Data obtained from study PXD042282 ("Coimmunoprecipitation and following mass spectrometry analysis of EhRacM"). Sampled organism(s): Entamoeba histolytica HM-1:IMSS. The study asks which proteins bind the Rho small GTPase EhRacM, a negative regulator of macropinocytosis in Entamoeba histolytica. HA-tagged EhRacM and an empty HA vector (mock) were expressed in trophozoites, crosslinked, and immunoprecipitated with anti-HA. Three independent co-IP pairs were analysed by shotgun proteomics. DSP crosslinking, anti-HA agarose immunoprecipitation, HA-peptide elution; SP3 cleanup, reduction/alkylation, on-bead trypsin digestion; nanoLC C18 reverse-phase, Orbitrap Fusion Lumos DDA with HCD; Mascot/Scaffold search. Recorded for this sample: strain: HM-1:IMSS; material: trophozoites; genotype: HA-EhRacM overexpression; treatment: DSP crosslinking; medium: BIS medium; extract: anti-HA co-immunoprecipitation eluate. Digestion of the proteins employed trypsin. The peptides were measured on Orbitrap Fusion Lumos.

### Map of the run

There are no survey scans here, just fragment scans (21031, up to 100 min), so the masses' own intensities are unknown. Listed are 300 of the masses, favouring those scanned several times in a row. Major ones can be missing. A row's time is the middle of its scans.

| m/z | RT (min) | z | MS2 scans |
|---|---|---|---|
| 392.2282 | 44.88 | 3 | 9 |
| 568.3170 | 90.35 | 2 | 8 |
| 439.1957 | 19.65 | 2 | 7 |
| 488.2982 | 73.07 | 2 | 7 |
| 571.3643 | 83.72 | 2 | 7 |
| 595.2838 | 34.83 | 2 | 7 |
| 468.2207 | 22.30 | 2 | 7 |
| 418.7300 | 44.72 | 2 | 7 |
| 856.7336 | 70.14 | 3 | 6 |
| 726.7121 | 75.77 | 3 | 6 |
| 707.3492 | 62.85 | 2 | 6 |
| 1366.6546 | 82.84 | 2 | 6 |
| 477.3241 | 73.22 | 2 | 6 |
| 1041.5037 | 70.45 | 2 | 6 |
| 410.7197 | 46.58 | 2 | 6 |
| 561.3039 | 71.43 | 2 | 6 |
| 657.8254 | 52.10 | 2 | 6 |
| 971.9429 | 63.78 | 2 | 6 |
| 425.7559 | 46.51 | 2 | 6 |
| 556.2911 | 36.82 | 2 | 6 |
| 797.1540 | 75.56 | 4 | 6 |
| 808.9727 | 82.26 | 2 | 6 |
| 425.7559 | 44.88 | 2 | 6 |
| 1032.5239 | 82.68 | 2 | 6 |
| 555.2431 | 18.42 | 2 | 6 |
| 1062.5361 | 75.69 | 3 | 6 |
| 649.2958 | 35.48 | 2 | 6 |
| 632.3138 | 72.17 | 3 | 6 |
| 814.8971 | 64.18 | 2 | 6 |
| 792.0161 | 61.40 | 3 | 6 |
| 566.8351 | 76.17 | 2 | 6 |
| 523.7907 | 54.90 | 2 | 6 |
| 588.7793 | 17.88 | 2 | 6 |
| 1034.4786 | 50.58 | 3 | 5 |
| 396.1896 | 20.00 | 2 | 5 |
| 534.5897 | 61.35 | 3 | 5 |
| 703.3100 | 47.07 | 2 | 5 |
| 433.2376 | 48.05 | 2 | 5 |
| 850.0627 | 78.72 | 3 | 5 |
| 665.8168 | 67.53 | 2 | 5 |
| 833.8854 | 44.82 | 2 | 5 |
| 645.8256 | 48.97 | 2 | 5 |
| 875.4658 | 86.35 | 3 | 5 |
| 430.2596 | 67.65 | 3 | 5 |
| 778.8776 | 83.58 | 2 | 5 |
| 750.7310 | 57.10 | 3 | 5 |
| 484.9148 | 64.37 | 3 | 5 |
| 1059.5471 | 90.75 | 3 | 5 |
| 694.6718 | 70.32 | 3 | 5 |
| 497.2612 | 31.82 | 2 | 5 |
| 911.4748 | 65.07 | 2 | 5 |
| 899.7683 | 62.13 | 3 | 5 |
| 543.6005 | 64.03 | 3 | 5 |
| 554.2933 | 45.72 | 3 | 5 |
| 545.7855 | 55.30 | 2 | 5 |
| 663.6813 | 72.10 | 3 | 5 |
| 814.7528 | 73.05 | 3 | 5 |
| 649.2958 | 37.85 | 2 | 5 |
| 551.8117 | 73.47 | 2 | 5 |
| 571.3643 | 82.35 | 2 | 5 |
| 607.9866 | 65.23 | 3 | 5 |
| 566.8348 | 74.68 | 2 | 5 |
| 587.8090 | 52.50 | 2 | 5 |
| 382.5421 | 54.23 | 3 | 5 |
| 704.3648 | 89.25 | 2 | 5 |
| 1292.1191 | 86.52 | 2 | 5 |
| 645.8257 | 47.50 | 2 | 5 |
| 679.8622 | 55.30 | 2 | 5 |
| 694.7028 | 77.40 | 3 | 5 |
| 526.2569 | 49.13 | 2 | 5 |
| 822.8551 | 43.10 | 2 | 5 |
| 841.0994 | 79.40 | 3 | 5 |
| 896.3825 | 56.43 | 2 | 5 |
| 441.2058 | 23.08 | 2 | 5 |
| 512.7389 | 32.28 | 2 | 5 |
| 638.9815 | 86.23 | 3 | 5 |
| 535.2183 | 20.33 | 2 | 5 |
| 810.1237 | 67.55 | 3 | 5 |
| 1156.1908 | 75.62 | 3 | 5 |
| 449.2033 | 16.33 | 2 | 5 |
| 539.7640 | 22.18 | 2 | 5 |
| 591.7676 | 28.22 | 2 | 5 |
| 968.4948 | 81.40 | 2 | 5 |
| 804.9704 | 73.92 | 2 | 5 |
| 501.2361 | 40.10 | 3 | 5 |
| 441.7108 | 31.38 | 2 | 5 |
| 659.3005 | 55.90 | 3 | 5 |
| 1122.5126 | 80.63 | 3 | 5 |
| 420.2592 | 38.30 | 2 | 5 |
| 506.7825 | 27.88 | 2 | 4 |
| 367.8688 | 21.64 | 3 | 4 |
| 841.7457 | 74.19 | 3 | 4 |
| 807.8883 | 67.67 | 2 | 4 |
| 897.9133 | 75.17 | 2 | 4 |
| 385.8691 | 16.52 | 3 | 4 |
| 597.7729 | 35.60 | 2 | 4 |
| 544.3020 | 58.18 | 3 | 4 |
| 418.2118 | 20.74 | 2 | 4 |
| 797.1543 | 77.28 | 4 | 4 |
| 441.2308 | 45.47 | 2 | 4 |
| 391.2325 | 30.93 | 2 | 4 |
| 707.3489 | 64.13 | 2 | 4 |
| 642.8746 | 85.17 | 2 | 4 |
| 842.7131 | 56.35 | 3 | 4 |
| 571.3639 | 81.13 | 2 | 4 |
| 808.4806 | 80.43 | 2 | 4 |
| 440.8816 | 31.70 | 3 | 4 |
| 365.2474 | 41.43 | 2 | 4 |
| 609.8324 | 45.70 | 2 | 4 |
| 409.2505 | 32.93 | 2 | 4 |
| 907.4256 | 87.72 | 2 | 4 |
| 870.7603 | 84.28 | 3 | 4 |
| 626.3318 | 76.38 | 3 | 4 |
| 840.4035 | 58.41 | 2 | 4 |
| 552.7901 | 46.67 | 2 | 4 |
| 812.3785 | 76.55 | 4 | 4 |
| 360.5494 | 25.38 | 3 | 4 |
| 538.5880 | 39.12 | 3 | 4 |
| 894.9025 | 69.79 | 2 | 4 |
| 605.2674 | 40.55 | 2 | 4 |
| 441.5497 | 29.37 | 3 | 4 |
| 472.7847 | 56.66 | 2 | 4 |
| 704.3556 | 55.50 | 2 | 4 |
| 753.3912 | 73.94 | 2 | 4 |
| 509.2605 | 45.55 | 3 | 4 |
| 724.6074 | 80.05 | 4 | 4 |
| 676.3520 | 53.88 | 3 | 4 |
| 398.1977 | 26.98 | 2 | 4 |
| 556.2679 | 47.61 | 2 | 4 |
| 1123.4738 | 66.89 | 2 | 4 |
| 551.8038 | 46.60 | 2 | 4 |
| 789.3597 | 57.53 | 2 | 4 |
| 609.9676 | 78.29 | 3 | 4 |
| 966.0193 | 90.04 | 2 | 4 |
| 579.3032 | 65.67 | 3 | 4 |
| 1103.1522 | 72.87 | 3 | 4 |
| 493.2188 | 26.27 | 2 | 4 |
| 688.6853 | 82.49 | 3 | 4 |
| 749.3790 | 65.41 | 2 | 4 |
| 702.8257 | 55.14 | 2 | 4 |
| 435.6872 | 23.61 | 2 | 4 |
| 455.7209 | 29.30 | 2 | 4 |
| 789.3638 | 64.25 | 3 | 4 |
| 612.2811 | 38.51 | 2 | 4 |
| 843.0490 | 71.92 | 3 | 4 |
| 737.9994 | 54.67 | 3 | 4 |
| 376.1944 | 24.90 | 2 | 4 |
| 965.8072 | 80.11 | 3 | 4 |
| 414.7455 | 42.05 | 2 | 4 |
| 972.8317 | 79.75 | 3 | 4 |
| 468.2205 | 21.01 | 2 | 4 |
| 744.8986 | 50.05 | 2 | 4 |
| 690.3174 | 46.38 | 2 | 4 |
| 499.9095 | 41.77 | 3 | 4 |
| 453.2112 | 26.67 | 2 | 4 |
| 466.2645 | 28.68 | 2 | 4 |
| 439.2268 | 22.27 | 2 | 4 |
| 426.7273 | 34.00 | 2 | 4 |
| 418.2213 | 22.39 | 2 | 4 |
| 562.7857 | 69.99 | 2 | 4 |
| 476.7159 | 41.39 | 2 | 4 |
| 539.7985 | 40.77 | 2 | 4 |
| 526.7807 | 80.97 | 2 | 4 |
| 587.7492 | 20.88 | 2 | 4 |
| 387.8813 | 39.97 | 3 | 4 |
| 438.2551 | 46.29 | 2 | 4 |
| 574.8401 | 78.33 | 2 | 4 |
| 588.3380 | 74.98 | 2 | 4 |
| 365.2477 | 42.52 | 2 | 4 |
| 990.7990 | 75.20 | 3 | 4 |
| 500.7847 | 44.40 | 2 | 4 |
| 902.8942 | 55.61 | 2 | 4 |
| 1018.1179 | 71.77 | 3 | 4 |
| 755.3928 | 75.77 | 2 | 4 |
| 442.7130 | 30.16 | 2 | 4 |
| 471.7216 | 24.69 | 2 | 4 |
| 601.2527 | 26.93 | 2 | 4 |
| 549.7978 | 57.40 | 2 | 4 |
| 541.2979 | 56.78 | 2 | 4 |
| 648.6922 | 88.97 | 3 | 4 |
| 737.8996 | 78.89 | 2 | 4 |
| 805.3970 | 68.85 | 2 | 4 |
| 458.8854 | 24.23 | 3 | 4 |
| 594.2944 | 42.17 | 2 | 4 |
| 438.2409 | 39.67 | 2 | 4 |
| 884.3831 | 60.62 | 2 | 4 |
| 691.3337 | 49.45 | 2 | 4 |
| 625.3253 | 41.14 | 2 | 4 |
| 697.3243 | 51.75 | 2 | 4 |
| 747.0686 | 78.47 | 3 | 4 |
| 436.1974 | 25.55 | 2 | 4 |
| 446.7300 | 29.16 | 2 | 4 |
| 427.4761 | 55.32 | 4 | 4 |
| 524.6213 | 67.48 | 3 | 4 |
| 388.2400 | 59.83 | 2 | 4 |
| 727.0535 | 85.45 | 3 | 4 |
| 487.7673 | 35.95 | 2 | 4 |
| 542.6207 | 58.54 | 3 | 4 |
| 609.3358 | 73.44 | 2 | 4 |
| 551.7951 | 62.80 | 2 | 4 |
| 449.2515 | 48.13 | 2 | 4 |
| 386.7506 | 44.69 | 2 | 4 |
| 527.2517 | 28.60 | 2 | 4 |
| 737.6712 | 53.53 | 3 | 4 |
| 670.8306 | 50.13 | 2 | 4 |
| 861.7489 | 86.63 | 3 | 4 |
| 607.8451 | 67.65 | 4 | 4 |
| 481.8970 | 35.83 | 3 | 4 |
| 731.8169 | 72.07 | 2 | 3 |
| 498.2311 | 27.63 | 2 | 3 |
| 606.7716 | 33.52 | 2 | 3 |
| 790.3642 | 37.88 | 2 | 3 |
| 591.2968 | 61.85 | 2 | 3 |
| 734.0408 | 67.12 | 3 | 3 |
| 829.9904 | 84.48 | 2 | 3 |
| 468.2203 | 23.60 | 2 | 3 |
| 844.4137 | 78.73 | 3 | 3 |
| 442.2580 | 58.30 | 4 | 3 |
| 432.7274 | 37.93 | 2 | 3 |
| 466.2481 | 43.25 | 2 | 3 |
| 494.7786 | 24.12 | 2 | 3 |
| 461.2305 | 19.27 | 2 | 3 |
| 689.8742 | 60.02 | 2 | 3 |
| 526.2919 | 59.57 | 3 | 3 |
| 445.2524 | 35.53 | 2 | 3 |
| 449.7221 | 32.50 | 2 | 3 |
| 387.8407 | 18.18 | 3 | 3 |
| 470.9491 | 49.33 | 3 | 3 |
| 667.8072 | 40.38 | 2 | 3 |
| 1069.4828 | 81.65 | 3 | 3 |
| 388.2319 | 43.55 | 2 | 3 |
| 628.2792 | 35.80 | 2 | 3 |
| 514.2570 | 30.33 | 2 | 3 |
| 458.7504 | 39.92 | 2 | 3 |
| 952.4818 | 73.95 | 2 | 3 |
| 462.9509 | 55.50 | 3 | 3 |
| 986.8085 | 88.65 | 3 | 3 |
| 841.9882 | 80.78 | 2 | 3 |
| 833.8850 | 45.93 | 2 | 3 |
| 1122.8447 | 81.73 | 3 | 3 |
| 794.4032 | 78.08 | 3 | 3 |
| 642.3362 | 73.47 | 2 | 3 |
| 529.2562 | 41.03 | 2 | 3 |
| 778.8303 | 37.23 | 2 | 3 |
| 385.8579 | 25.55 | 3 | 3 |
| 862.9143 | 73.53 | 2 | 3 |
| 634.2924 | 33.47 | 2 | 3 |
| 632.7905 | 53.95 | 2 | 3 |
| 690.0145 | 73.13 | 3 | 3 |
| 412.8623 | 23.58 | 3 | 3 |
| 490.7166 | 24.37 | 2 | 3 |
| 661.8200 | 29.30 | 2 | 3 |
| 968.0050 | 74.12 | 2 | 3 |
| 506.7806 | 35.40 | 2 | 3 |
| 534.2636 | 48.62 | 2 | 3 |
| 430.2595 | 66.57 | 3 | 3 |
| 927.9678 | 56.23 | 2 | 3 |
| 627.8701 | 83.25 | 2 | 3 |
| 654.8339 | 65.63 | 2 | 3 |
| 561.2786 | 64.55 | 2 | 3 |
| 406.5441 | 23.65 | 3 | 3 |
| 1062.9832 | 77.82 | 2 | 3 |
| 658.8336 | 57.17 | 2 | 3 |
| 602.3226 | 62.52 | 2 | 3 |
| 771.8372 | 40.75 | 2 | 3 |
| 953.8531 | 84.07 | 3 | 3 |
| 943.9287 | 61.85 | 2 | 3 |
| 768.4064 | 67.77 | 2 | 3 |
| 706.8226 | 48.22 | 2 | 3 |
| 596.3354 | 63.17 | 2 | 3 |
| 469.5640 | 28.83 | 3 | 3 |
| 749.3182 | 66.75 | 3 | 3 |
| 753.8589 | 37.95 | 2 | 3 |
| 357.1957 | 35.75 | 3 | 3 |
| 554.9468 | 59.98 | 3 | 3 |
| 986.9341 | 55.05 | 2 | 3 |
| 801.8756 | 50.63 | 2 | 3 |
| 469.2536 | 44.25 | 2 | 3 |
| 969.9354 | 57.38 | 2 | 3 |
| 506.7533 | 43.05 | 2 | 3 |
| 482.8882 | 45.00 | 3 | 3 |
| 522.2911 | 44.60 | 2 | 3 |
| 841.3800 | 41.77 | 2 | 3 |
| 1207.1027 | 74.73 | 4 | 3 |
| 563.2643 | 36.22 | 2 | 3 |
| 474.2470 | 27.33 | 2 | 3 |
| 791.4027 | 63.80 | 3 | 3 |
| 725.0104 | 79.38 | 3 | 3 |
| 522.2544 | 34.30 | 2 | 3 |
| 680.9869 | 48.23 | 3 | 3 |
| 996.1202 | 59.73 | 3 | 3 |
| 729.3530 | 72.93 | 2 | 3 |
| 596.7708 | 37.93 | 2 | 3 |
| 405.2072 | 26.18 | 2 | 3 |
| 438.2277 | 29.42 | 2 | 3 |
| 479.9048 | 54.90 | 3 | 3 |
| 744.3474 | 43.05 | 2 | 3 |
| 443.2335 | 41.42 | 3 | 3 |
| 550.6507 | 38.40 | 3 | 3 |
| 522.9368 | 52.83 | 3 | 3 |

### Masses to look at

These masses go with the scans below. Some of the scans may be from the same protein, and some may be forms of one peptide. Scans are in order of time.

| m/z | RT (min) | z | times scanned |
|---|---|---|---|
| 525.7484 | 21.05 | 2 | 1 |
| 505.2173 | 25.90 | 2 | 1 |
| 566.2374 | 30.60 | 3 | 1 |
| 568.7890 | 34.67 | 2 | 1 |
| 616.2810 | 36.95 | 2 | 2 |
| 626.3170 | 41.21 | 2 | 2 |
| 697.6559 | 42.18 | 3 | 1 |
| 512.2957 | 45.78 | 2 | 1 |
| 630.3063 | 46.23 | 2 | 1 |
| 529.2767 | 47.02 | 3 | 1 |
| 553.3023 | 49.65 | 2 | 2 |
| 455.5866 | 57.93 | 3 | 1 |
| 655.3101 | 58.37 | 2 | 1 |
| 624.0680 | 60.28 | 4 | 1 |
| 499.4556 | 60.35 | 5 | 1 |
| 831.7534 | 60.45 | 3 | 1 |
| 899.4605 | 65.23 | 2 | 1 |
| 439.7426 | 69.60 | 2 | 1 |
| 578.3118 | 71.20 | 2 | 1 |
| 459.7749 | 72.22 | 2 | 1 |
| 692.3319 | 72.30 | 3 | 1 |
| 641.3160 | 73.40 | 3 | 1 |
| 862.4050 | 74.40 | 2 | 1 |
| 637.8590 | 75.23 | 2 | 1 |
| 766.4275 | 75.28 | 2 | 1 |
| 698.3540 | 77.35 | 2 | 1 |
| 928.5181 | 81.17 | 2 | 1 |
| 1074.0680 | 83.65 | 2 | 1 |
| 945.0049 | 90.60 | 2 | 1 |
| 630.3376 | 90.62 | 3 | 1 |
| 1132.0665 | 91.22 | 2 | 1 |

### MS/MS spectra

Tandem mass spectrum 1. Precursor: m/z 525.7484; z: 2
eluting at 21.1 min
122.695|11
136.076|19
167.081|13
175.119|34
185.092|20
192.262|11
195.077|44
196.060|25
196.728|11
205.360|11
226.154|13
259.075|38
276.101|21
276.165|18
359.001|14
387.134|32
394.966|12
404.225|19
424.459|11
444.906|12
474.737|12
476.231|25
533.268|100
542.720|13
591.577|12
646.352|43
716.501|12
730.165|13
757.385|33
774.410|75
Rank 1: EM[+15.9949]QIEQTR
Reliability: confident
Peak identities: y1 175.12 | b2-18 259.08 | internal M[+15.9949]Q 276.10 | y2 276.17 | b3-18 387.13 | y3 404.23 | y4 533.27 | y5 646.35 | y6-17 757.39 | y6 774.41

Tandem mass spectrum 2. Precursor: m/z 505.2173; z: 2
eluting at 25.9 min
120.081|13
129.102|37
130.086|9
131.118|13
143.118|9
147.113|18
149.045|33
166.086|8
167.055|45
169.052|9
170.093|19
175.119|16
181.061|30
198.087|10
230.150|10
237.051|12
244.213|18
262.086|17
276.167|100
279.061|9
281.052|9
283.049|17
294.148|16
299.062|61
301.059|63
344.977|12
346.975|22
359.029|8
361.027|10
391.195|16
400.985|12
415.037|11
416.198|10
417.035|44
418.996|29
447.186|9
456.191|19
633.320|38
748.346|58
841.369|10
Rank 1: NM[+15.9949]DELDTR
Reliability: confident
Peak identities: y1 175.12 | b2-64 198.09 | b2 262.09 | y2 276.17 | y3 391.20 | y5 633.32 | y6 748.35

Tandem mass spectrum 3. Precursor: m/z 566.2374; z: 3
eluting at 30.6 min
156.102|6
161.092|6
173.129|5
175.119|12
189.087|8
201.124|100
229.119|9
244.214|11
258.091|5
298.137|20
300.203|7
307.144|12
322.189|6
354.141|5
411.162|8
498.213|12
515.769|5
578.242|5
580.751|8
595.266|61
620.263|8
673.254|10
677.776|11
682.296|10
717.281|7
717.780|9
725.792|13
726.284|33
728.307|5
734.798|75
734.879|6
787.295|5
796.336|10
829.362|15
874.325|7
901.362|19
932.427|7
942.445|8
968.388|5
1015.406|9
Rank 1: DINDRDGDNSPC[+57.0215]YR
Reliability: confident
Peak identities: y1 175.12 | a2 201.12 | b2 229.12 | internal PC[+57.0215] 258.09 | y4^2 298.14 | y3 498.21 | y4-17 578.24 | y4 595.27 | y10^2 620.26 | y11^2 677.78 | y5 682.30 | y12-18^2 725.79 | y12-17^2 726.28 | y12^2 734.80 | y6 796.34 | b8 901.36 | y8 968.39 | b9 1015.41

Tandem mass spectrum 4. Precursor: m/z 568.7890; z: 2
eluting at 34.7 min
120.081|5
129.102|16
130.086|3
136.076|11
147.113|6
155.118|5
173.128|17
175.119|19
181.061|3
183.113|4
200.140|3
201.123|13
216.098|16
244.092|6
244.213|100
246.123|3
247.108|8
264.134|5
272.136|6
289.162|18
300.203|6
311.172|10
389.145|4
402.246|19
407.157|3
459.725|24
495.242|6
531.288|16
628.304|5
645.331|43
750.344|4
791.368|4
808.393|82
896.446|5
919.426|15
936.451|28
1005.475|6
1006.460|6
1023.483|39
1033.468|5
Rank 1: LSQYNEINR
Reliability: confident
Peak identities: Imm-Y 136.08 | a2 173.13 | y1 175.12 | b2-18 183.11 | b2 201.12 | internal SQ 216.10 | internal NE 244.09 | y2-17 272.14 | y2 289.16 | b3-18 311.17 | internal YNE-18 389.15 | y3 402.25 | internal YNE 407.16 | y7-18^2 459.73 | y4 531.29 | y5-17 628.30 | y5 645.33 | y6-17 791.37 | y6 808.39 | y7-17 919.43 | y7 936.45 | y8-18 1005.48 | y8-17 1006.46 | y8 1023.48

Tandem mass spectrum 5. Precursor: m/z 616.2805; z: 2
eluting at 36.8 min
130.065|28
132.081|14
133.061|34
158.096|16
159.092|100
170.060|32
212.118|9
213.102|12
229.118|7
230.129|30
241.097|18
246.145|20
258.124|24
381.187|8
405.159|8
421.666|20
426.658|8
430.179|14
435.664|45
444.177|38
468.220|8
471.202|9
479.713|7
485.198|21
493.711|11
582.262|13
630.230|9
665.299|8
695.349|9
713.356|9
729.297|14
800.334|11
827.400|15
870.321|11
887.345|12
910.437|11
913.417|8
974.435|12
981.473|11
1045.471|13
Rank 1: WAM[+15.9949]NSGSHVIN
Reliability: confident
Peak identities: y1 133.06 | Imm-W 159.09 | y2-17 229.12 | a2 230.13 | y2 246.15 | b2 258.12 | internal GSHV 381.19 | b3 405.16 | b8-17^2 435.66 | b8^2 444.18 | b9-17^2 485.20 | b9^2 493.71 | y7-18 695.35 | y7 713.36 | y8 827.40 | b8-17 870.32 | b8 887.35 | y9-64 910.44 | y9 974.44 | y10-64 981.47 | y10 1045.47

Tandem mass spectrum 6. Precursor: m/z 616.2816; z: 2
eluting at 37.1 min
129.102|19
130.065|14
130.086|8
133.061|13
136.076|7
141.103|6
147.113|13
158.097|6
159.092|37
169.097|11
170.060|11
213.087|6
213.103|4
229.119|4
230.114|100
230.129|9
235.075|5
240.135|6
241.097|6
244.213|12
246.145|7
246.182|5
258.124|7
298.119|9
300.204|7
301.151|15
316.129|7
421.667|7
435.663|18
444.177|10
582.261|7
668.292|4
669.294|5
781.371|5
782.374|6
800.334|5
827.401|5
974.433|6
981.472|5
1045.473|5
Same precursor as scan 5 and at about the same time. Shared peaks include that scan's b2, b8^2, y1, y2, y8, y9 and y10.
Rank 1: WAM[+15.9949]NSGSHVIN
Reliability: confident
Peak identities: y1 133.06 | Imm-W 159.09 | y2-17 229.12 | a2 230.13 | y2 246.15 | b2 258.12 | b8-17^2 435.66 | b8^2 444.18 | y8 827.40 | y9 974.43 | y10-64 981.47 | y10 1045.47

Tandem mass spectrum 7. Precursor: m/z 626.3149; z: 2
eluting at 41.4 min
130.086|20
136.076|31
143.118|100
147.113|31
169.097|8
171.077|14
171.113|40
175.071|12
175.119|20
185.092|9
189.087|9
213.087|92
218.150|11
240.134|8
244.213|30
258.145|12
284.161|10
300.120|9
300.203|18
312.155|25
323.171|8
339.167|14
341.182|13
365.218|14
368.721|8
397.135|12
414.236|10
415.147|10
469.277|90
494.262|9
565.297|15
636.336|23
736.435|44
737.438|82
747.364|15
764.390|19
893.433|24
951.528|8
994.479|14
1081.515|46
Rank 1: AVSTEQAAEFAK
Reliability: confident
Peak identities: y1-17 130.09 | a2 143.12 | y1 147.11 | internal ST-18 171.08 | b2 171.11 | internal ST 189.09 | y2 218.15 | b3-18 240.13 | b3 258.15 | b4-18 341.18 | y3 365.22 | y4 494.26 | y5 565.30 | y6 636.34 | y7-17 747.36 | y7 764.39 | y8 893.43 | y9 994.48 | y10 1081.52
Likely interfering peptide: DSPDVPAVPPQK/2 at m/z 625.32, with b3 300.12 | b4 415.15 | y4 469.28 | y7 736.44

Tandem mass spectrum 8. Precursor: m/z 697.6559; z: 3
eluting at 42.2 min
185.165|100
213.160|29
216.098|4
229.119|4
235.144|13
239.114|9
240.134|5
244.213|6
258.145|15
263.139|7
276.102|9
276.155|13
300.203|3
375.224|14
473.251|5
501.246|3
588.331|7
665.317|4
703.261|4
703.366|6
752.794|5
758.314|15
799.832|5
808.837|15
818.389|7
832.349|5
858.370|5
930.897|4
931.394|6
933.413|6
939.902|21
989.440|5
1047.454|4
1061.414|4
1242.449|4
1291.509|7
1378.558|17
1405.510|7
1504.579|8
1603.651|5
Rank 1: LVYVTHSDENDDDNVVEK
Reliability: confident
Peak identities: a2 185.17 | b2 213.16 | internal VE 229.12 | internal VY-28 235.14 | internal TH 239.11 | y2-18 258.15 | internal VY 263.14 | y2 276.16 | y3 375.22 | internal YVTH 501.25 | y5 588.33 | y6 703.37 | y13^2 758.31 | y14-18^2 799.83 | y14^2 808.84 | y7 818.39 | y15^2 858.37 | y16-18^2 930.90 | y16-17^2 931.39 | y8 933.41 | y16^2 939.90 | y17^2 989.44 | y9 1047.45 | y12 1378.56

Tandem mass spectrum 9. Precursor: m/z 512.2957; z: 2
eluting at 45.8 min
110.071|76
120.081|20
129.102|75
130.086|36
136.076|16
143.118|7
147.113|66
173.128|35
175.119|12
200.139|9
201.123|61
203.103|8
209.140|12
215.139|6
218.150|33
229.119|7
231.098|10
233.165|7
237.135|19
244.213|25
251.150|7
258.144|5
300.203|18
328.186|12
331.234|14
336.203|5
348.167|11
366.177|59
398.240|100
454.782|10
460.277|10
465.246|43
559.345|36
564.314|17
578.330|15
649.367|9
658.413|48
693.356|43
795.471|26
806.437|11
Rank 1: DIHVVEIAK
Reliability: confident
Peak identities: Imm-H 110.07 | y1-18 129.10 | y1-17 130.09 | y1 147.11 | y2-18 200.14 | a2 201.12 | internal HV-28 209.14 | y2 218.15 | b2 229.12 | internal HV 237.14 | internal IH 251.15 | internal VVE 328.19 | y3 331.23 | internal HVV 336.20 | b3-18 348.17 | b3 366.18 | y7^2 398.24 | y8^2 454.78 | y4 460.28 | b4 465.25 | y5 559.35 | b5 564.31 | y6 658.41 | b6 693.36 | y7 795.47 | b7 806.44

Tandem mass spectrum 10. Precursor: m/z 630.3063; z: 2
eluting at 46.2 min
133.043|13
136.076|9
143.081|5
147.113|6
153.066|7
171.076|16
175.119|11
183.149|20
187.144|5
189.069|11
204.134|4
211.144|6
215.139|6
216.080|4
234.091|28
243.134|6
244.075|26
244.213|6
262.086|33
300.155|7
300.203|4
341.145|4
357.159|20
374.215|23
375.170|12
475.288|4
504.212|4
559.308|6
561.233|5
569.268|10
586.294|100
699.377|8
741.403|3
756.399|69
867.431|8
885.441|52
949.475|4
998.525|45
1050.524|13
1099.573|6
Rank 1: C[+57.0215]TLEGIPDQAR
Reliability: confident
Peak identities: a1 133.04 | y1 175.12 | internal IP-28 183.15 | internal TL-28 187.14 | internal IP 211.14 | internal TL 215.14 | a2 234.09 | internal LE 243.13 | b2-18 244.08 | b2 262.09 | internal LEG 300.16 | internal PDQ 341.15 | b3-18 357.16 | y3 374.22 | b3 375.17 | b4 504.21 | b5 561.23 | y5-17 569.27 | y5 586.29 | y6 699.38 | y7 756.40 | y8-18 867.43 | y8 885.44 | y9 998.53 | y10 1099.57

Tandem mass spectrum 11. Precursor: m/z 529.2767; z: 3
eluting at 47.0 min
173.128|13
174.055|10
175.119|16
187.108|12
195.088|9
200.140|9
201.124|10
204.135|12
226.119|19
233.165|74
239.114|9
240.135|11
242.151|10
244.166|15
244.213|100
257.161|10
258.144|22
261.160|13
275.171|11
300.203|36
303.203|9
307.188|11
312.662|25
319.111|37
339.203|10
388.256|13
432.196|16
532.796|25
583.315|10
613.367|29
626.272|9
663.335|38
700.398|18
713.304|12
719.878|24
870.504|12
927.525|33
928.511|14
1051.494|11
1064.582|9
Rank 1: FLC[+57.0215]THGGISPQLQK
Reliability: confident
Peak identities: internal IS-28 173.13 | internal HG 195.09 | internal IS 201.12 | internal PQ 226.12 | a2 233.17 | internal TH 239.11 | internal QL 242.15 | y2-18 257.16 | y2-17 258.14 | b2 261.16 | y2 275.17 | y5^2 307.19 | internal PQL 339.20 | y3 388.26 | y10^2 532.80 | y11^2 583.32 | y5 613.37 | y12^2 663.34 | y6 700.40 | y13^2 719.88 | y8 870.50 | y9 927.53 | y10 1064.58

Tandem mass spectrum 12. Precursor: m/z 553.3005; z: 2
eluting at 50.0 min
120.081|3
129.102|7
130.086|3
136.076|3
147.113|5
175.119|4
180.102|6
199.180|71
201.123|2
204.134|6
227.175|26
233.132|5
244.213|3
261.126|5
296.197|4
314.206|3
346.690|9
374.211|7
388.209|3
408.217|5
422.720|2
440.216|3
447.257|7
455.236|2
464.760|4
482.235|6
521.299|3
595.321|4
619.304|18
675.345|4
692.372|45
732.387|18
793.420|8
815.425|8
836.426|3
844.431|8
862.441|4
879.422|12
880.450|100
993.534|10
Rank 1: ILM[+15.9949]IGDSGVGK
Reliability: confident
Peak identities: y1-18 129.10 | y1-17 130.09 | y1 147.11 | a2 199.18 | y2 204.13 | b2 227.18 | b3 374.21 | y9-64^2 408.22 | y9^2 440.22 | y5 447.26 | p-64^2 521.30 | y7 619.30 | y8 732.39 | y9-64 815.43 | y9 879.42
Likely interfering peptide: IISTPIGYSR/2 at m/z 553.81, with y1 175.12 | b3 314.21 | y4 482.24 | y5 595.32 | y6 692.37 | y7 793.42 | y8 880.45 | y9 993.53

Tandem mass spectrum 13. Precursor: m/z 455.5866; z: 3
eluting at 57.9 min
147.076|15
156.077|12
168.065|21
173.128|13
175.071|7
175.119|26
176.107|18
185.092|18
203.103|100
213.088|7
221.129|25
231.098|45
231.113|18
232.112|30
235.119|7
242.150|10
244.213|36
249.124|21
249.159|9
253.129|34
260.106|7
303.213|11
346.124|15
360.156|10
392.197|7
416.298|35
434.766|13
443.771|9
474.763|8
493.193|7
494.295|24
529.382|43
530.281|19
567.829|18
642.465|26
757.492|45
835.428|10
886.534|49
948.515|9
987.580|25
Rank 1: TEFTEDIILKR
Reliability: confident
Peak identities: y1 175.12 | a2 203.10 | b2-18 213.09 | internal FT-28 221.13 | b2 231.10 | internal FT-18 231.11 | internal FT 249.12 | y2 303.21 | internal TED 346.12 | b3-18 360.16 | y3 416.30 | y7-18^2 434.77 | y7^2 443.77 | internal FTED 493.19 | y8^2 494.30 | y4 529.38 | y9^2 567.83 | y5 642.47 | y6 757.49 | y7 886.53 | y8 987.58

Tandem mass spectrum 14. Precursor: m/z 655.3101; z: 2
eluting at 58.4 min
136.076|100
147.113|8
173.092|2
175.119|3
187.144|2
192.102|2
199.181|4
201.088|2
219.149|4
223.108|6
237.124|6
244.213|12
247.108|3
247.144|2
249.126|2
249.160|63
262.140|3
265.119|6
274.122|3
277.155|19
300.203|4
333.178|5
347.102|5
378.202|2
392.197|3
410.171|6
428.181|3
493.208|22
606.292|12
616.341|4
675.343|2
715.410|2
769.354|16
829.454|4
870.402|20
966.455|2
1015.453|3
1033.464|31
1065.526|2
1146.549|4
Rank 1: YLYTYIC[+57.0215]ADK
Reliability: confident
Peak identities: Imm-Y 136.08 | y1 147.11 | internal YT-28 237.12 | internal YT-18 247.11 | a2 249.16 | y2 262.14 | internal YT 265.12 | internal IC[+57.0215] 274.12 | b2 277.16 | y3 333.18 | internal C[+57.0215]AD 347.10 | internal LYT 378.20 | internal YTY-18 410.17 | internal YTY 428.18 | y4 493.21 | y5 606.29 | y6 769.35 | y7 870.40 | y8-18 1015.45 | y8 1033.46 | y9 1146.55

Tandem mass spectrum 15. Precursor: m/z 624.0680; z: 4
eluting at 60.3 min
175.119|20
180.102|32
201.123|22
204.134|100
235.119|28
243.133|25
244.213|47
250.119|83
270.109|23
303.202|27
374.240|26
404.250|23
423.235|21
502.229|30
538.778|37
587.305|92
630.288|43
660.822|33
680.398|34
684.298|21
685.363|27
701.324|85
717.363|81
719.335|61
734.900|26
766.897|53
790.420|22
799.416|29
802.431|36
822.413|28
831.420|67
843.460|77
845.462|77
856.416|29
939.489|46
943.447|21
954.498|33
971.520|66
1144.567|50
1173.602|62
Rank 1: EFKDQALEVLM[+15.9949]PHHGELEAVGK
Reliability: confident
Peak identities: y2 204.13 | internal PH 235.12 | internal LE 243.13 | y3 303.20 | y4 374.24 | b4-18 502.23 | y10^2 538.78 | b10^2 587.31 | b5-18 630.29 | b11^2 660.82 | y13-64^2 685.36 | b6-18 701.32 | y13^2 717.36 | b6 719.34 | y14-64^2 734.90 | y14^2 766.90 | y15-64^2 799.42 | y8 802.43 | y15-18^2 822.41 | y15^2 831.42 | y9 939.49 | b8-18 943.45

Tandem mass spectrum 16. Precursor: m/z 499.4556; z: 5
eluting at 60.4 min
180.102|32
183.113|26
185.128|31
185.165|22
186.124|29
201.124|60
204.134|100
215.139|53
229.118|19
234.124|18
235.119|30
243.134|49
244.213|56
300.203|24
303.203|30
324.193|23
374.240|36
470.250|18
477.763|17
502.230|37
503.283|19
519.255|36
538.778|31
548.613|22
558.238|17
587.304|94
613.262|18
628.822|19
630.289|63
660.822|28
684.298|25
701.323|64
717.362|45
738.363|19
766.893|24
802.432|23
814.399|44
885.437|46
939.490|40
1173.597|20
The same neutral mass as scan 15, in a different charge state and at about the same time. Shared peaks include that scan's y2, y3, y4, y8, y9, y10^2, y13^2 and y14^2.
Rank 1: EFKDQALEVLM[+15.9949]PHHGELEAVGK
Reliability: confident
Peak identities: internal AL 185.13 | y2-18 186.12 | internal EV-28 201.12 | y2 204.13 | internal LE-28 215.14 | internal EV 229.12 | internal PH 235.12 | internal LE 243.13 | y3 303.20 | y4 374.24 | y9^2 470.25 | b4-18 502.23 | y5 503.28 | internal FKDQ 519.26 | y10^2 538.78 | b10^2 587.30 | b5-18 630.29 | b11^2 660.82 | b6-18 701.32 | y13^2 717.36 | y14^2 766.89 | y8 802.43 | b7-18 814.40 | y9 939.49

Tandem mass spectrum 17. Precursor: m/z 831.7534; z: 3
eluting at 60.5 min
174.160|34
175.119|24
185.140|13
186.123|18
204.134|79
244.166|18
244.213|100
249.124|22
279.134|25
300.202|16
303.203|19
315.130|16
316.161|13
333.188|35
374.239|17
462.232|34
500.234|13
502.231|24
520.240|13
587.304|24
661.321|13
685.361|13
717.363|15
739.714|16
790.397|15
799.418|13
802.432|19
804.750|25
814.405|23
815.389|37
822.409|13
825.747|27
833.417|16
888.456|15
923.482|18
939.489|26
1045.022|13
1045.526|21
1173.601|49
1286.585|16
The same neutral mass as scan 16, in a different charge state and at about the same time. Recurring here: that scan's y2, y3, y4, y8, y9 and y13^2.
Rank 1: EFKDQALEVLM[+15.9949]PHHGELEAVGK
Reliability: fairly confident
Peak identities: y2-18 186.12 | y2 204.13 | a2 249.12 | y3 303.20 | internal DQA 315.13 | y4 374.24 | b4-18 502.23 | b4 520.24 | y13-64^2 685.36 | y13^2 717.36 | y20^3 739.71 | y8 802.43 | b7-18 814.41 | b7-17 815.39 | y15-18^2 822.41 | p-18^3 825.75 | y17^2 923.48 | y9 939.49 | y19^2 1045.02 | y19^2+i 1045.53

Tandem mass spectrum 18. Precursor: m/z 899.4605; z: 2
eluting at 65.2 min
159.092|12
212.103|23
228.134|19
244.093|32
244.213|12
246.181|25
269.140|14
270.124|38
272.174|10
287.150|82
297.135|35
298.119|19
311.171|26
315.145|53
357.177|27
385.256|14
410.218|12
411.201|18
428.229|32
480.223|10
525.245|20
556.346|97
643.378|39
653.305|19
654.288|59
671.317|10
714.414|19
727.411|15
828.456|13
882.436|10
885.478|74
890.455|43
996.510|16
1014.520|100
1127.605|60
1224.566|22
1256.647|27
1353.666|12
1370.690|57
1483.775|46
Rank 1: QWLNEIEGNASPNVVK
Reliability: confident
Peak identities: Imm-W 159.09 | internal PN 212.10 | internal LN 228.13 | internal NE 244.09 | y2 246.18 | a2 287.15 | b2-18 297.14 | b2-17 298.12 | internal PNV 311.17 | b2 315.15 | internal LNE 357.18 | b3-18 410.22 | b3-17 411.20 | b3 428.23 | b4-17 525.25 | y5 556.35 | y6 643.38 | b5-18 653.31 | b5-17 654.29 | b5 671.32 | y7 714.41 | y8 828.46 | y9 885.48 | p-18^2 890.46 | y10-18 996.51 | y10 1014.52 | y11 1127.61 | b11-18 1224.57 | y12 1256.65 | y13-17 1353.67 | y13 1370.69 | y14 1483.78

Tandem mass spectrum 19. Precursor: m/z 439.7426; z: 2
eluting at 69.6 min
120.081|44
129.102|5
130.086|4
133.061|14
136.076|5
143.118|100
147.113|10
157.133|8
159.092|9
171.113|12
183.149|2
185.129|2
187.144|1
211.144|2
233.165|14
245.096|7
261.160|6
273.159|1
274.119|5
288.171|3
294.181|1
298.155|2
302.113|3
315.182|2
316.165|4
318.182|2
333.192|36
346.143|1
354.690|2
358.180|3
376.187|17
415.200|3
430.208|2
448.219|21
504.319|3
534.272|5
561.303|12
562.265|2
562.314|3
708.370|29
Rank 1: GIFIDWK
Reliability: confident
Peak identities: Imm-F 120.08 | y1-18 129.10 | y1-17 130.09 | a2 143.12 | y1 147.11 | Imm-W 159.09 | b2 171.11 | internal IF-28 233.17 | internal IF 261.16 | internal DW-28 274.12 | internal DW 302.11 | y2-18 315.18 | y2-17 316.17 | b3 318.18 | y2 333.19 | y5^2 354.69 | internal FID 376.19 | internal IDW 415.20 | y3-18 430.21 | y3 448.22 | y4 561.30 | internal FIDW 562.27 | y5 708.37

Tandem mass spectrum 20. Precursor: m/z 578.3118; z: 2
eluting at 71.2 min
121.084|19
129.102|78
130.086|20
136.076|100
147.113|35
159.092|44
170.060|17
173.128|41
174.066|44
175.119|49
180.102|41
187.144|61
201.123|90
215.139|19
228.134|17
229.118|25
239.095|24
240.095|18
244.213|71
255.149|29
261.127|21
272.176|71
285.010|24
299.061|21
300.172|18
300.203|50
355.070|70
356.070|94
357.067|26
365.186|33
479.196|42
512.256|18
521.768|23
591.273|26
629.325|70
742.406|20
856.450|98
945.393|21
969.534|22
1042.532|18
Rank 1: WINLPELDR
Reliability: confident
Peak identities: Imm-W 159.09 | y1 175.12 | a2 272.18 | b2 300.17 | y5 629.33 | y6 742.41 | y7 856.45 | y8 969.53

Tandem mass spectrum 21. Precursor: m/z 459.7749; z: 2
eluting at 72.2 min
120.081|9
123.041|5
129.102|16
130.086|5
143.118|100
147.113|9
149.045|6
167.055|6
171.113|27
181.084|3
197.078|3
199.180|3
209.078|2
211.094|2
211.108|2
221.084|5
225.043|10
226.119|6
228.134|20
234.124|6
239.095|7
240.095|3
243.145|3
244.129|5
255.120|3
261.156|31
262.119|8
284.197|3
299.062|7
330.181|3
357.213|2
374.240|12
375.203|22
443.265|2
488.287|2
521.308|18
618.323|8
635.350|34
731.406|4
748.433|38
Rank 1: GLLNFLNK
Reliability: confident
Peak identities: Imm-F 120.08 | y1-18 129.10 | y1-17 130.09 | a2 143.12 | y1 147.11 | b2 171.11 | internal LN 228.13 | internal NF-28 234.12 | y2-18 243.15 | y2-17 244.13 | y2 261.16 | internal NF 262.12 | b3 284.20 | y3-17 357.21 | y3 374.24 | internal LNF 375.20 | internal LLNF 488.29 | y4 521.31 | y5-17 618.32 | y5 635.35 | y6-17 731.41 | y6 748.43

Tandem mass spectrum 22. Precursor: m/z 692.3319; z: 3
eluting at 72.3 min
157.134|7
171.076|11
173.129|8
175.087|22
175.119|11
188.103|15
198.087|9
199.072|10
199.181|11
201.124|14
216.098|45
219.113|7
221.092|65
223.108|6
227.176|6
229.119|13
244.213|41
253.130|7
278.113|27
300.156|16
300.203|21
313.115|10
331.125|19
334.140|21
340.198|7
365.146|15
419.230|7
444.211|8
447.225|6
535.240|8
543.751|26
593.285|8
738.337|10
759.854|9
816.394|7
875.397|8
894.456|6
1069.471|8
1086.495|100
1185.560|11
Rank 1: NTDIIDAFVPNHSEEAFR
Reliability: confident
Peak identities: y1 175.12 | a2 188.10 | b2-18 198.09 | b2-17 199.07 | internal II-28 199.18 | internal DI-28 201.12 | b2 216.10 | internal AF 219.11 | internal II 227.18 | internal DI 229.12 | internal IDA 300.16 | b3-18 313.12 | b3 331.13 | internal DAF 334.14 | b4 444.21 | internal IDAF 447.23 | y9-17^2 535.24 | y9^2 543.75 | y10^2 593.29 | y6 738.34 | y13^2 759.85 | y14^2 816.39 | y7 875.40 | y9-17 1069.47 | y9 1086.50 | y10 1185.56

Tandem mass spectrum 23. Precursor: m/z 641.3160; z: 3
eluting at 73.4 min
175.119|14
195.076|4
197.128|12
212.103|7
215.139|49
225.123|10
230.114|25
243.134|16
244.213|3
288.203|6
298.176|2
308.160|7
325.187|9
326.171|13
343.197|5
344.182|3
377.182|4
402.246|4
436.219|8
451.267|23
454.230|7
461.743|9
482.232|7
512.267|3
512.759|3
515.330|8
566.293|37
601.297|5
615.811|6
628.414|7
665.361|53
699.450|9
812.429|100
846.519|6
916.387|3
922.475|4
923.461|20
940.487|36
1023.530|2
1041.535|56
Rank 1: DELKDDEAC[+57.0215]FALINLR
Reliability: fairly confident
Peak identities: y1 175.12 | y2 288.20 | y3 402.25 | y4 515.33 | y5 628.41 | y6 699.45 | y7 846.52 | b8 916.39

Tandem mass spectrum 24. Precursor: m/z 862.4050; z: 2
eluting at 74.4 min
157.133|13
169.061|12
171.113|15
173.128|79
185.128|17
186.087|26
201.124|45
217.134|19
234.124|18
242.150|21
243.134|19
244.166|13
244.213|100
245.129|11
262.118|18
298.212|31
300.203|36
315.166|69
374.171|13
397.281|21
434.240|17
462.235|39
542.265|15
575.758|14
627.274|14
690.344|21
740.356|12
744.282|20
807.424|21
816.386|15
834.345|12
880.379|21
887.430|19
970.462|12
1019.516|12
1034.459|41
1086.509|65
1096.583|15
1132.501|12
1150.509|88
Rank 1: TVSDSHLFM[+15.9949]PFEGQI
Reliability: fairly confident
Peak identities: a2 173.13 | b2 201.12 | y2-18 242.15 | y2-17 243.13 | internal PFE 374.17 | b6 627.27 | y6 690.34 | b7 740.36 | b8 887.43 | b9-64 970.46 | b9 1034.46

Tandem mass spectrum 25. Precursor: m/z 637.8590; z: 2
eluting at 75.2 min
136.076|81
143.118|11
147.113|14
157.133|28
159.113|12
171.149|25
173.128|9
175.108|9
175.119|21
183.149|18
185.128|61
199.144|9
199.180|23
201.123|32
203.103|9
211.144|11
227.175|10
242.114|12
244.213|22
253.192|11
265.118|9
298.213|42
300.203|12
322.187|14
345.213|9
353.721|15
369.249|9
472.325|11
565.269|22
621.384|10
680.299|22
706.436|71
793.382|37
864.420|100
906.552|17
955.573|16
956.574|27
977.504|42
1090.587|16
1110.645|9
Rank 1: LALIALDNEFR
Reliability: confident
Peak identities: a2 157.13 | y1 175.12 | b2 185.13 | internal LI-28 199.18 | internal LI 227.18 | b3 298.21 | y2 322.19 | internal ALIA 369.25 | y4 565.27 | y5 680.30 | y6 793.38 | y7 864.42 | y8 977.50 | y9 1090.59

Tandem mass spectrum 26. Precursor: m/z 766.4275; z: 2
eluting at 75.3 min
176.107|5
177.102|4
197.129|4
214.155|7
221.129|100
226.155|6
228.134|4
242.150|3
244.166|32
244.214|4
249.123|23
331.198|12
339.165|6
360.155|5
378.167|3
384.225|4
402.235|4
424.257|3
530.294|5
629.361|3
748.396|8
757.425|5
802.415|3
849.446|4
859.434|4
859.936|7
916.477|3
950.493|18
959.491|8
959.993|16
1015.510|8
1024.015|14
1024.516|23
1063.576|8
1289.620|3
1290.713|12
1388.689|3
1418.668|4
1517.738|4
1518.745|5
Rank 1: QLGGLITTPEIFSR
Reliability: fairly confident
Peak identities: a2 214.16 | b2 242.15 | b4-17 339.17 | y6 748.40 | p-18^2 757.43 | y7 849.45 | y8 950.49 | y9 1063.58 | y12 1290.71
Likely interfering peptide: TFESLNNWREEFLVQASPK/3 at m/z 765.72, with y2 244.17 | b2 249.12 | y3 331.20 | b3 378.17 | y4 402.24 | y5 530.29 | y6 629.36

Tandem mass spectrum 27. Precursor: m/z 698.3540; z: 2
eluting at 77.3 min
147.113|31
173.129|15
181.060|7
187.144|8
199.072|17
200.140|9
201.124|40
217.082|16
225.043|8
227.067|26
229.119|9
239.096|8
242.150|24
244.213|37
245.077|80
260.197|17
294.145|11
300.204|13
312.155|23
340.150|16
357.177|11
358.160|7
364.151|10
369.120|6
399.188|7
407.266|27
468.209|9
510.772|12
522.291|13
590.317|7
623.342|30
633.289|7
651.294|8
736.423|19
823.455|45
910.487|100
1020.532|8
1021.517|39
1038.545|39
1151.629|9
Rank 1: EDIQSSLTDFLK
Reliability: confident
Peak identities: y1 147.11 | internal SL-28 173.13 | internal SL 201.12 | a2 217.08 | b2-18 227.07 | internal DI 229.12 | internal IQ 242.15 | b2 245.08 | y2 260.20 | b3-18 340.15 | internal DIQ 357.18 | b3 358.16 | internal TDF 364.15 | y3 407.27 | b4-18 468.21 | y9-18^2 510.77 | y4 522.29 | y5 623.34 | y6 736.42 | y7 823.46 | y8 910.49 | y9-18 1020.53 | y9-17 1021.52 | y9 1038.55 | y10 1151.63

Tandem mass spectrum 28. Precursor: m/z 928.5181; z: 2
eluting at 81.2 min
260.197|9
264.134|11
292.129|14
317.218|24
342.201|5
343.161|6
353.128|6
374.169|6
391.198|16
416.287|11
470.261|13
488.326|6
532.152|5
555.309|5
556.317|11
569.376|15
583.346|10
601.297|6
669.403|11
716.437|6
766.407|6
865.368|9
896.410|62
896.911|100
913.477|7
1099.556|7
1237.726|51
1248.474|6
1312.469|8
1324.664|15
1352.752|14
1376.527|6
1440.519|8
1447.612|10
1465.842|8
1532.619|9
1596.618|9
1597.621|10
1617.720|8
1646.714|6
Rank 1: QYVIDPNSGSLIPALIR
Reliability: fairly confident
Peak identities: a2 264.13 | b2 292.13 | b3-17 374.17 | b3 391.20 | y5 569.38 | b5-18 601.30 | y12 1237.73 | y13 1352.75 | y14 1465.84

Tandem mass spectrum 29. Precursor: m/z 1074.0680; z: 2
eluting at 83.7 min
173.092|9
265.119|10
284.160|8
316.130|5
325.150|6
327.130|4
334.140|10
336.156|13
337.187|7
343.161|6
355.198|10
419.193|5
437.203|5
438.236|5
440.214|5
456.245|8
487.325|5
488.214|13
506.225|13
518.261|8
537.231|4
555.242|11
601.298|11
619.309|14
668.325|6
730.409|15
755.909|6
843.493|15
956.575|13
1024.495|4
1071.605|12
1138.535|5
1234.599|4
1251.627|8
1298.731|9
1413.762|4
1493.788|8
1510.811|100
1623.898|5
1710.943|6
Rank 1: TAYTSLPDNLDILNENILK
Reliability: confident
Peak identities: b2 173.09 | internal YT 265.12 | internal PDN 327.13 | b3 336.16 | internal DNL 343.16 | b4-18 419.19 | b4 437.20 | internal LPDN 440.21 | internal NLDI 456.25 | y4 487.33 | b5-18 506.23 | internal PDNLD 555.24 | b6-18 619.31 | internal PDNLDI 668.33 | y6 730.41 | y13^2 755.91 | y7 843.49 | y8 956.58 | y9 1071.61 | y11 1298.73 | y12 1413.76 | y13-17 1493.79 | y13 1510.81 | y14 1623.90

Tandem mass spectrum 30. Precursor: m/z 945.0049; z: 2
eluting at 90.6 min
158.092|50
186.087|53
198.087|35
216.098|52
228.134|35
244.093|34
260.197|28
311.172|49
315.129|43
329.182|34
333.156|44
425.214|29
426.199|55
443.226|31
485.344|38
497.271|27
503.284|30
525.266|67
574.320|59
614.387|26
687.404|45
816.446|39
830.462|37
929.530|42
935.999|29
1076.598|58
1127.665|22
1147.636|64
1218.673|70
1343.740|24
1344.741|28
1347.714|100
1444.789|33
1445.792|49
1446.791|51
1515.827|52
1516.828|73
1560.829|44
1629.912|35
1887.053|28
Rank 1: QSINVEAAFLELAQDIK
Reliability: confident
Peak identities: b2-18 198.09 | b2 216.10 | internal IN 228.13 | internal QD 244.09 | y2 260.20 | b3-18 311.17 | internal AQD 315.13 | b3 329.18 | b4-18 425.21 | b4-17 426.20 | b4 443.23 | y4 503.28 | b5-17 525.27 | y5 574.32 | y6 687.40 | y7 816.45 | y8 929.53 | p-18^2 936.00 | y9 1076.60 | y10 1147.64 | y11 1218.67 | y12 1347.71 | y13 1446.79 | y14 1560.83
Likely interfering peptide: NAFNEAISVGSLIATSEALITDEPIKK/3 at m/z 944.51, with b2 186.09 | b3 333.16 | y4 485.34 | y5 614.39 | y7 830.46 | y10 1127.67 | y12 1343.74 | y13 1444.79 | y14 1515.83

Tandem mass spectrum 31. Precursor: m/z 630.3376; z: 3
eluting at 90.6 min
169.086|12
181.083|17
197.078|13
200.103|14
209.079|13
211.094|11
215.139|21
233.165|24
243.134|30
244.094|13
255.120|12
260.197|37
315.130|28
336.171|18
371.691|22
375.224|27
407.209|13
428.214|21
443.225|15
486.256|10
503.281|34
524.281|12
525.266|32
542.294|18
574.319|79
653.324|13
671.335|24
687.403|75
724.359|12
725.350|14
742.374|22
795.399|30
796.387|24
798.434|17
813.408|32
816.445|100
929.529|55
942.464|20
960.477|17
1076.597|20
The same neutral mass as scan 30, at another charge and at about the same time. Recurring here: scan 30's b4, y2, y4, y5, y6, y7, y8 and y9.
Rank 1: QSINVEAAFLELAQDIK
Reliability: confident
Peak identities: internal AQ 200.10 | internal LE-28 215.14 | internal LE 243.13 | internal QD 244.09 | y2 260.20 | internal AQD 315.13 | y3 375.22 | internal LAQD 428.21 | b4 443.23 | y4-17 486.26 | y4 503.28 | b5-18 524.28 | b5-17 525.27 | b5 542.29 | y5 574.32 | b6-18 653.32 | b6 671.34 | y6 687.40 | b7-18 724.36 | b7-17 725.35 | b7 742.37 | b8-18 795.40 | b8-17 796.39 | y7-18 798.43 | b8 813.41 | y7 816.45 | y8 929.53 | b9-18 942.46 | b9 960.48 | y9 1076.60

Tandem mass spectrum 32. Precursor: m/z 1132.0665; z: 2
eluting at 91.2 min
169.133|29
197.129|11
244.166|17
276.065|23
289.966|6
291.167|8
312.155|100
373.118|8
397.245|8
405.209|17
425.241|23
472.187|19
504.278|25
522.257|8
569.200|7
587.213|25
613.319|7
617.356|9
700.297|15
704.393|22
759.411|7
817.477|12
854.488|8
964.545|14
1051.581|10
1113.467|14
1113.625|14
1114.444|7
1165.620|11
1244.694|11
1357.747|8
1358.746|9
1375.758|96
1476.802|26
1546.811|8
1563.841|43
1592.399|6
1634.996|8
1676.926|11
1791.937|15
Rank 1: DC[+57.0215]PVDISTPLNSFLSIVNSGK
Reliability: confident
Peak identities: internal PV-28 169.13 | internal PV 197.13 | b2 276.07 | y3 291.17 | internal PVD 312.16 | b3 373.12 | y4 405.21 | internal PVDI 425.24 | b4 472.19 | y5 504.28 | b5-18 569.20 | b5 587.21 | internal PVDIST 613.32 | y6 617.36 | b6 700.30 | y7 704.39 | y8 817.48 | y9 964.55 | y10 1051.58 | y11 1165.62 | y13-18 1357.75 | y13-18+i 1358.75 | y13 1375.76 | y14 1476.80 | y15-17 1546.81 | y15 1563.84 | y16 1676.93 | y17 1791.94

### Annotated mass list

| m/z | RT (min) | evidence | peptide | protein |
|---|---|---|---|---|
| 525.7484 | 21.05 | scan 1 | EM[+15.9949]QIEQTR | WD domain containing protein (C4M5L0) |
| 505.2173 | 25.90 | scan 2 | NM[+15.9949]DELDTR | 16.t00038 |
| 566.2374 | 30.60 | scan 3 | DINDRDGDNSPC[+57.0215]YR | G domain-containing protein (C4MBF1) |
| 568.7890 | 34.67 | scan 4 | LSQYNEINR | Serine/threonine-protein phosphatase (C4M299) |
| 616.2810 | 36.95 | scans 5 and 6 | WAM[+15.9949]NSGSHVIN | ADF-H domain-containing protein (C4LYM3) |
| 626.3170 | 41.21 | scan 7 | AVSTEQAAEFAK | Rab family GTPase (C4MA07) |
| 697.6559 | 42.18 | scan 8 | LVYVTHSDENDDDNVVEK | G domain-containing protein (C4MBF1) |
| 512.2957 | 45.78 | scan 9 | DIHVVEIAK | 60S ribosomal protein L38, putative (C4M7I6) |
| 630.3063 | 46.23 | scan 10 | C[+57.0215]TLEGIPDQAR | ADF-H domain-containing protein (C4LYM3) |
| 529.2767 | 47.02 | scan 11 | FLC[+57.0215]THGGISPQLQK | Serine/threonine-protein phosphatase (C4M299) |
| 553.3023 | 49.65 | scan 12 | ILM[+15.9949]IGDSGVGK | Rab family GTPase (C4MA07) |
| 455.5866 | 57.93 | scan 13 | TEFTEDIILKR | ADF-H domain-containing protein (C4LYM3) |
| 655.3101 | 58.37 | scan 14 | YLYTYIC[+57.0215]ADK | 60S ribosomal protein L38, putative (C4M7I6) |
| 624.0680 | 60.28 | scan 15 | EFKDQALEVLM[+15.9949]PHHGELEAVGK | ADF-H domain-containing protein (C4LYM3) |
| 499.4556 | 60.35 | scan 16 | EFKDQALEVLM[+15.9949]PHHGELEAVGK | ADF-H domain-containing protein (C4LYM3) |
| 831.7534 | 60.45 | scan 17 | EFKDQALEVLM[+15.9949]PHHGELEAVGK | ADF-H domain-containing protein (C4LYM3) |
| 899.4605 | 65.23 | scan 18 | QWLNEIEGNASPNVVK | Rab family GTPase (C4MA07) |
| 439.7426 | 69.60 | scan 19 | GIFIDWK | ADF-H domain-containing protein (C4LYM3) |
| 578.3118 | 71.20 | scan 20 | WINLPELDR | WD domain containing protein (C4M5L0) |
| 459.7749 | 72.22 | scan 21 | GLLNFLNK | Serine/threonine-protein phosphatase (C4M299) |
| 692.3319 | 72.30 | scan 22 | NTDIIDAFVPNHSEEAFR | 16.t00038 |
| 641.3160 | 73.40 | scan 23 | DELKDDEAC[+57.0215]FALINLR | ADF-H domain-containing protein (C4LYM3) |
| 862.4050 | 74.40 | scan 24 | TVSDSHLFM[+15.9949]PFEGQI | Serine/threonine-protein phosphatase (C4M299) |
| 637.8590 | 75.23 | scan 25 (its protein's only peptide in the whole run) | LALIALDNEFR | Uncharacterized protein (C4LXZ7) (rests on one peptide) |
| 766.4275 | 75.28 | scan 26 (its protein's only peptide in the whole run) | QLGGLITTPEIFSR | Uncharacterized protein (C4LVV8) (rests on one peptide) |
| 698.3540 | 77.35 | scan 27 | EDIQSSLTDFLK | G domain-containing protein (C4MBF1) |
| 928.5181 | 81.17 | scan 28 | QYVIDPNSGSLIPALIR | WD domain containing protein (C4M5L0) |
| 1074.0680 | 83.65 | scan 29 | TAYTSLPDNLDILNENILK | 16.t00038 |
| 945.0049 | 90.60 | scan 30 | QSINVEAAFLELAQDIK | Rab family GTPase (C4MA07) |
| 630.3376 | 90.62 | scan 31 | QSINVEAAFLELAQDIK | Rab family GTPase (C4MA07) |
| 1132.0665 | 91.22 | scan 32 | DC[+57.0215]PVDISTPLNSFLSIVNSGK | 16.t00038 |

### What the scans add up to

- Scans 1, 20 and 28: 3 peptides of WD domain containing protein (EHI_001960, C4M5L0). These scans cover residues 293-309, 707-715 and 719-726 of its 884 residues.
- Scans 2, 22, 29 and 32: 4 peptides of Poly(A) polymerase (16.t00038, Q51D88). These scans cover residues 136-162, 169-186 and 396-416 of its 522 residues.
- Scans 3, 8 and 27: 3 peptides of G domain-containing protein (EHI_165770, C4MBF1). These scans cover residues 104-135 and 156-167 of its 208 residues.
- Scans 4, 11, 21 and 24: 4 peptides of Serine/threonine-protein phosphatase (EHI_136190, C4M299). These scans cover residues 233-255, 311-318 and 508-522 of its 522 residues.
- Scans 5, 6, 10, 13, 15, 16, 17, 19 and 23: 6 peptides of ADF-H domain-containing protein (EHI_118750, C4LYM3). These scans cover residues 45-78 and 92-135 of its 135 residues.
- Scans 7, 12, 18, 30 and 31: 4 peptides of Rab family GTPase (EHI_146510, C4MA07). These scans cover residues 11-21, 101-116, 130-141 and 154-170 of its 199 residues.
- Scans 9 and 14: 2 peptides of 60S ribosomal protein L38, putative (EHI_023840, C4M7I6). These scans cover residues 52-61 and 74-82 of its 88 residues.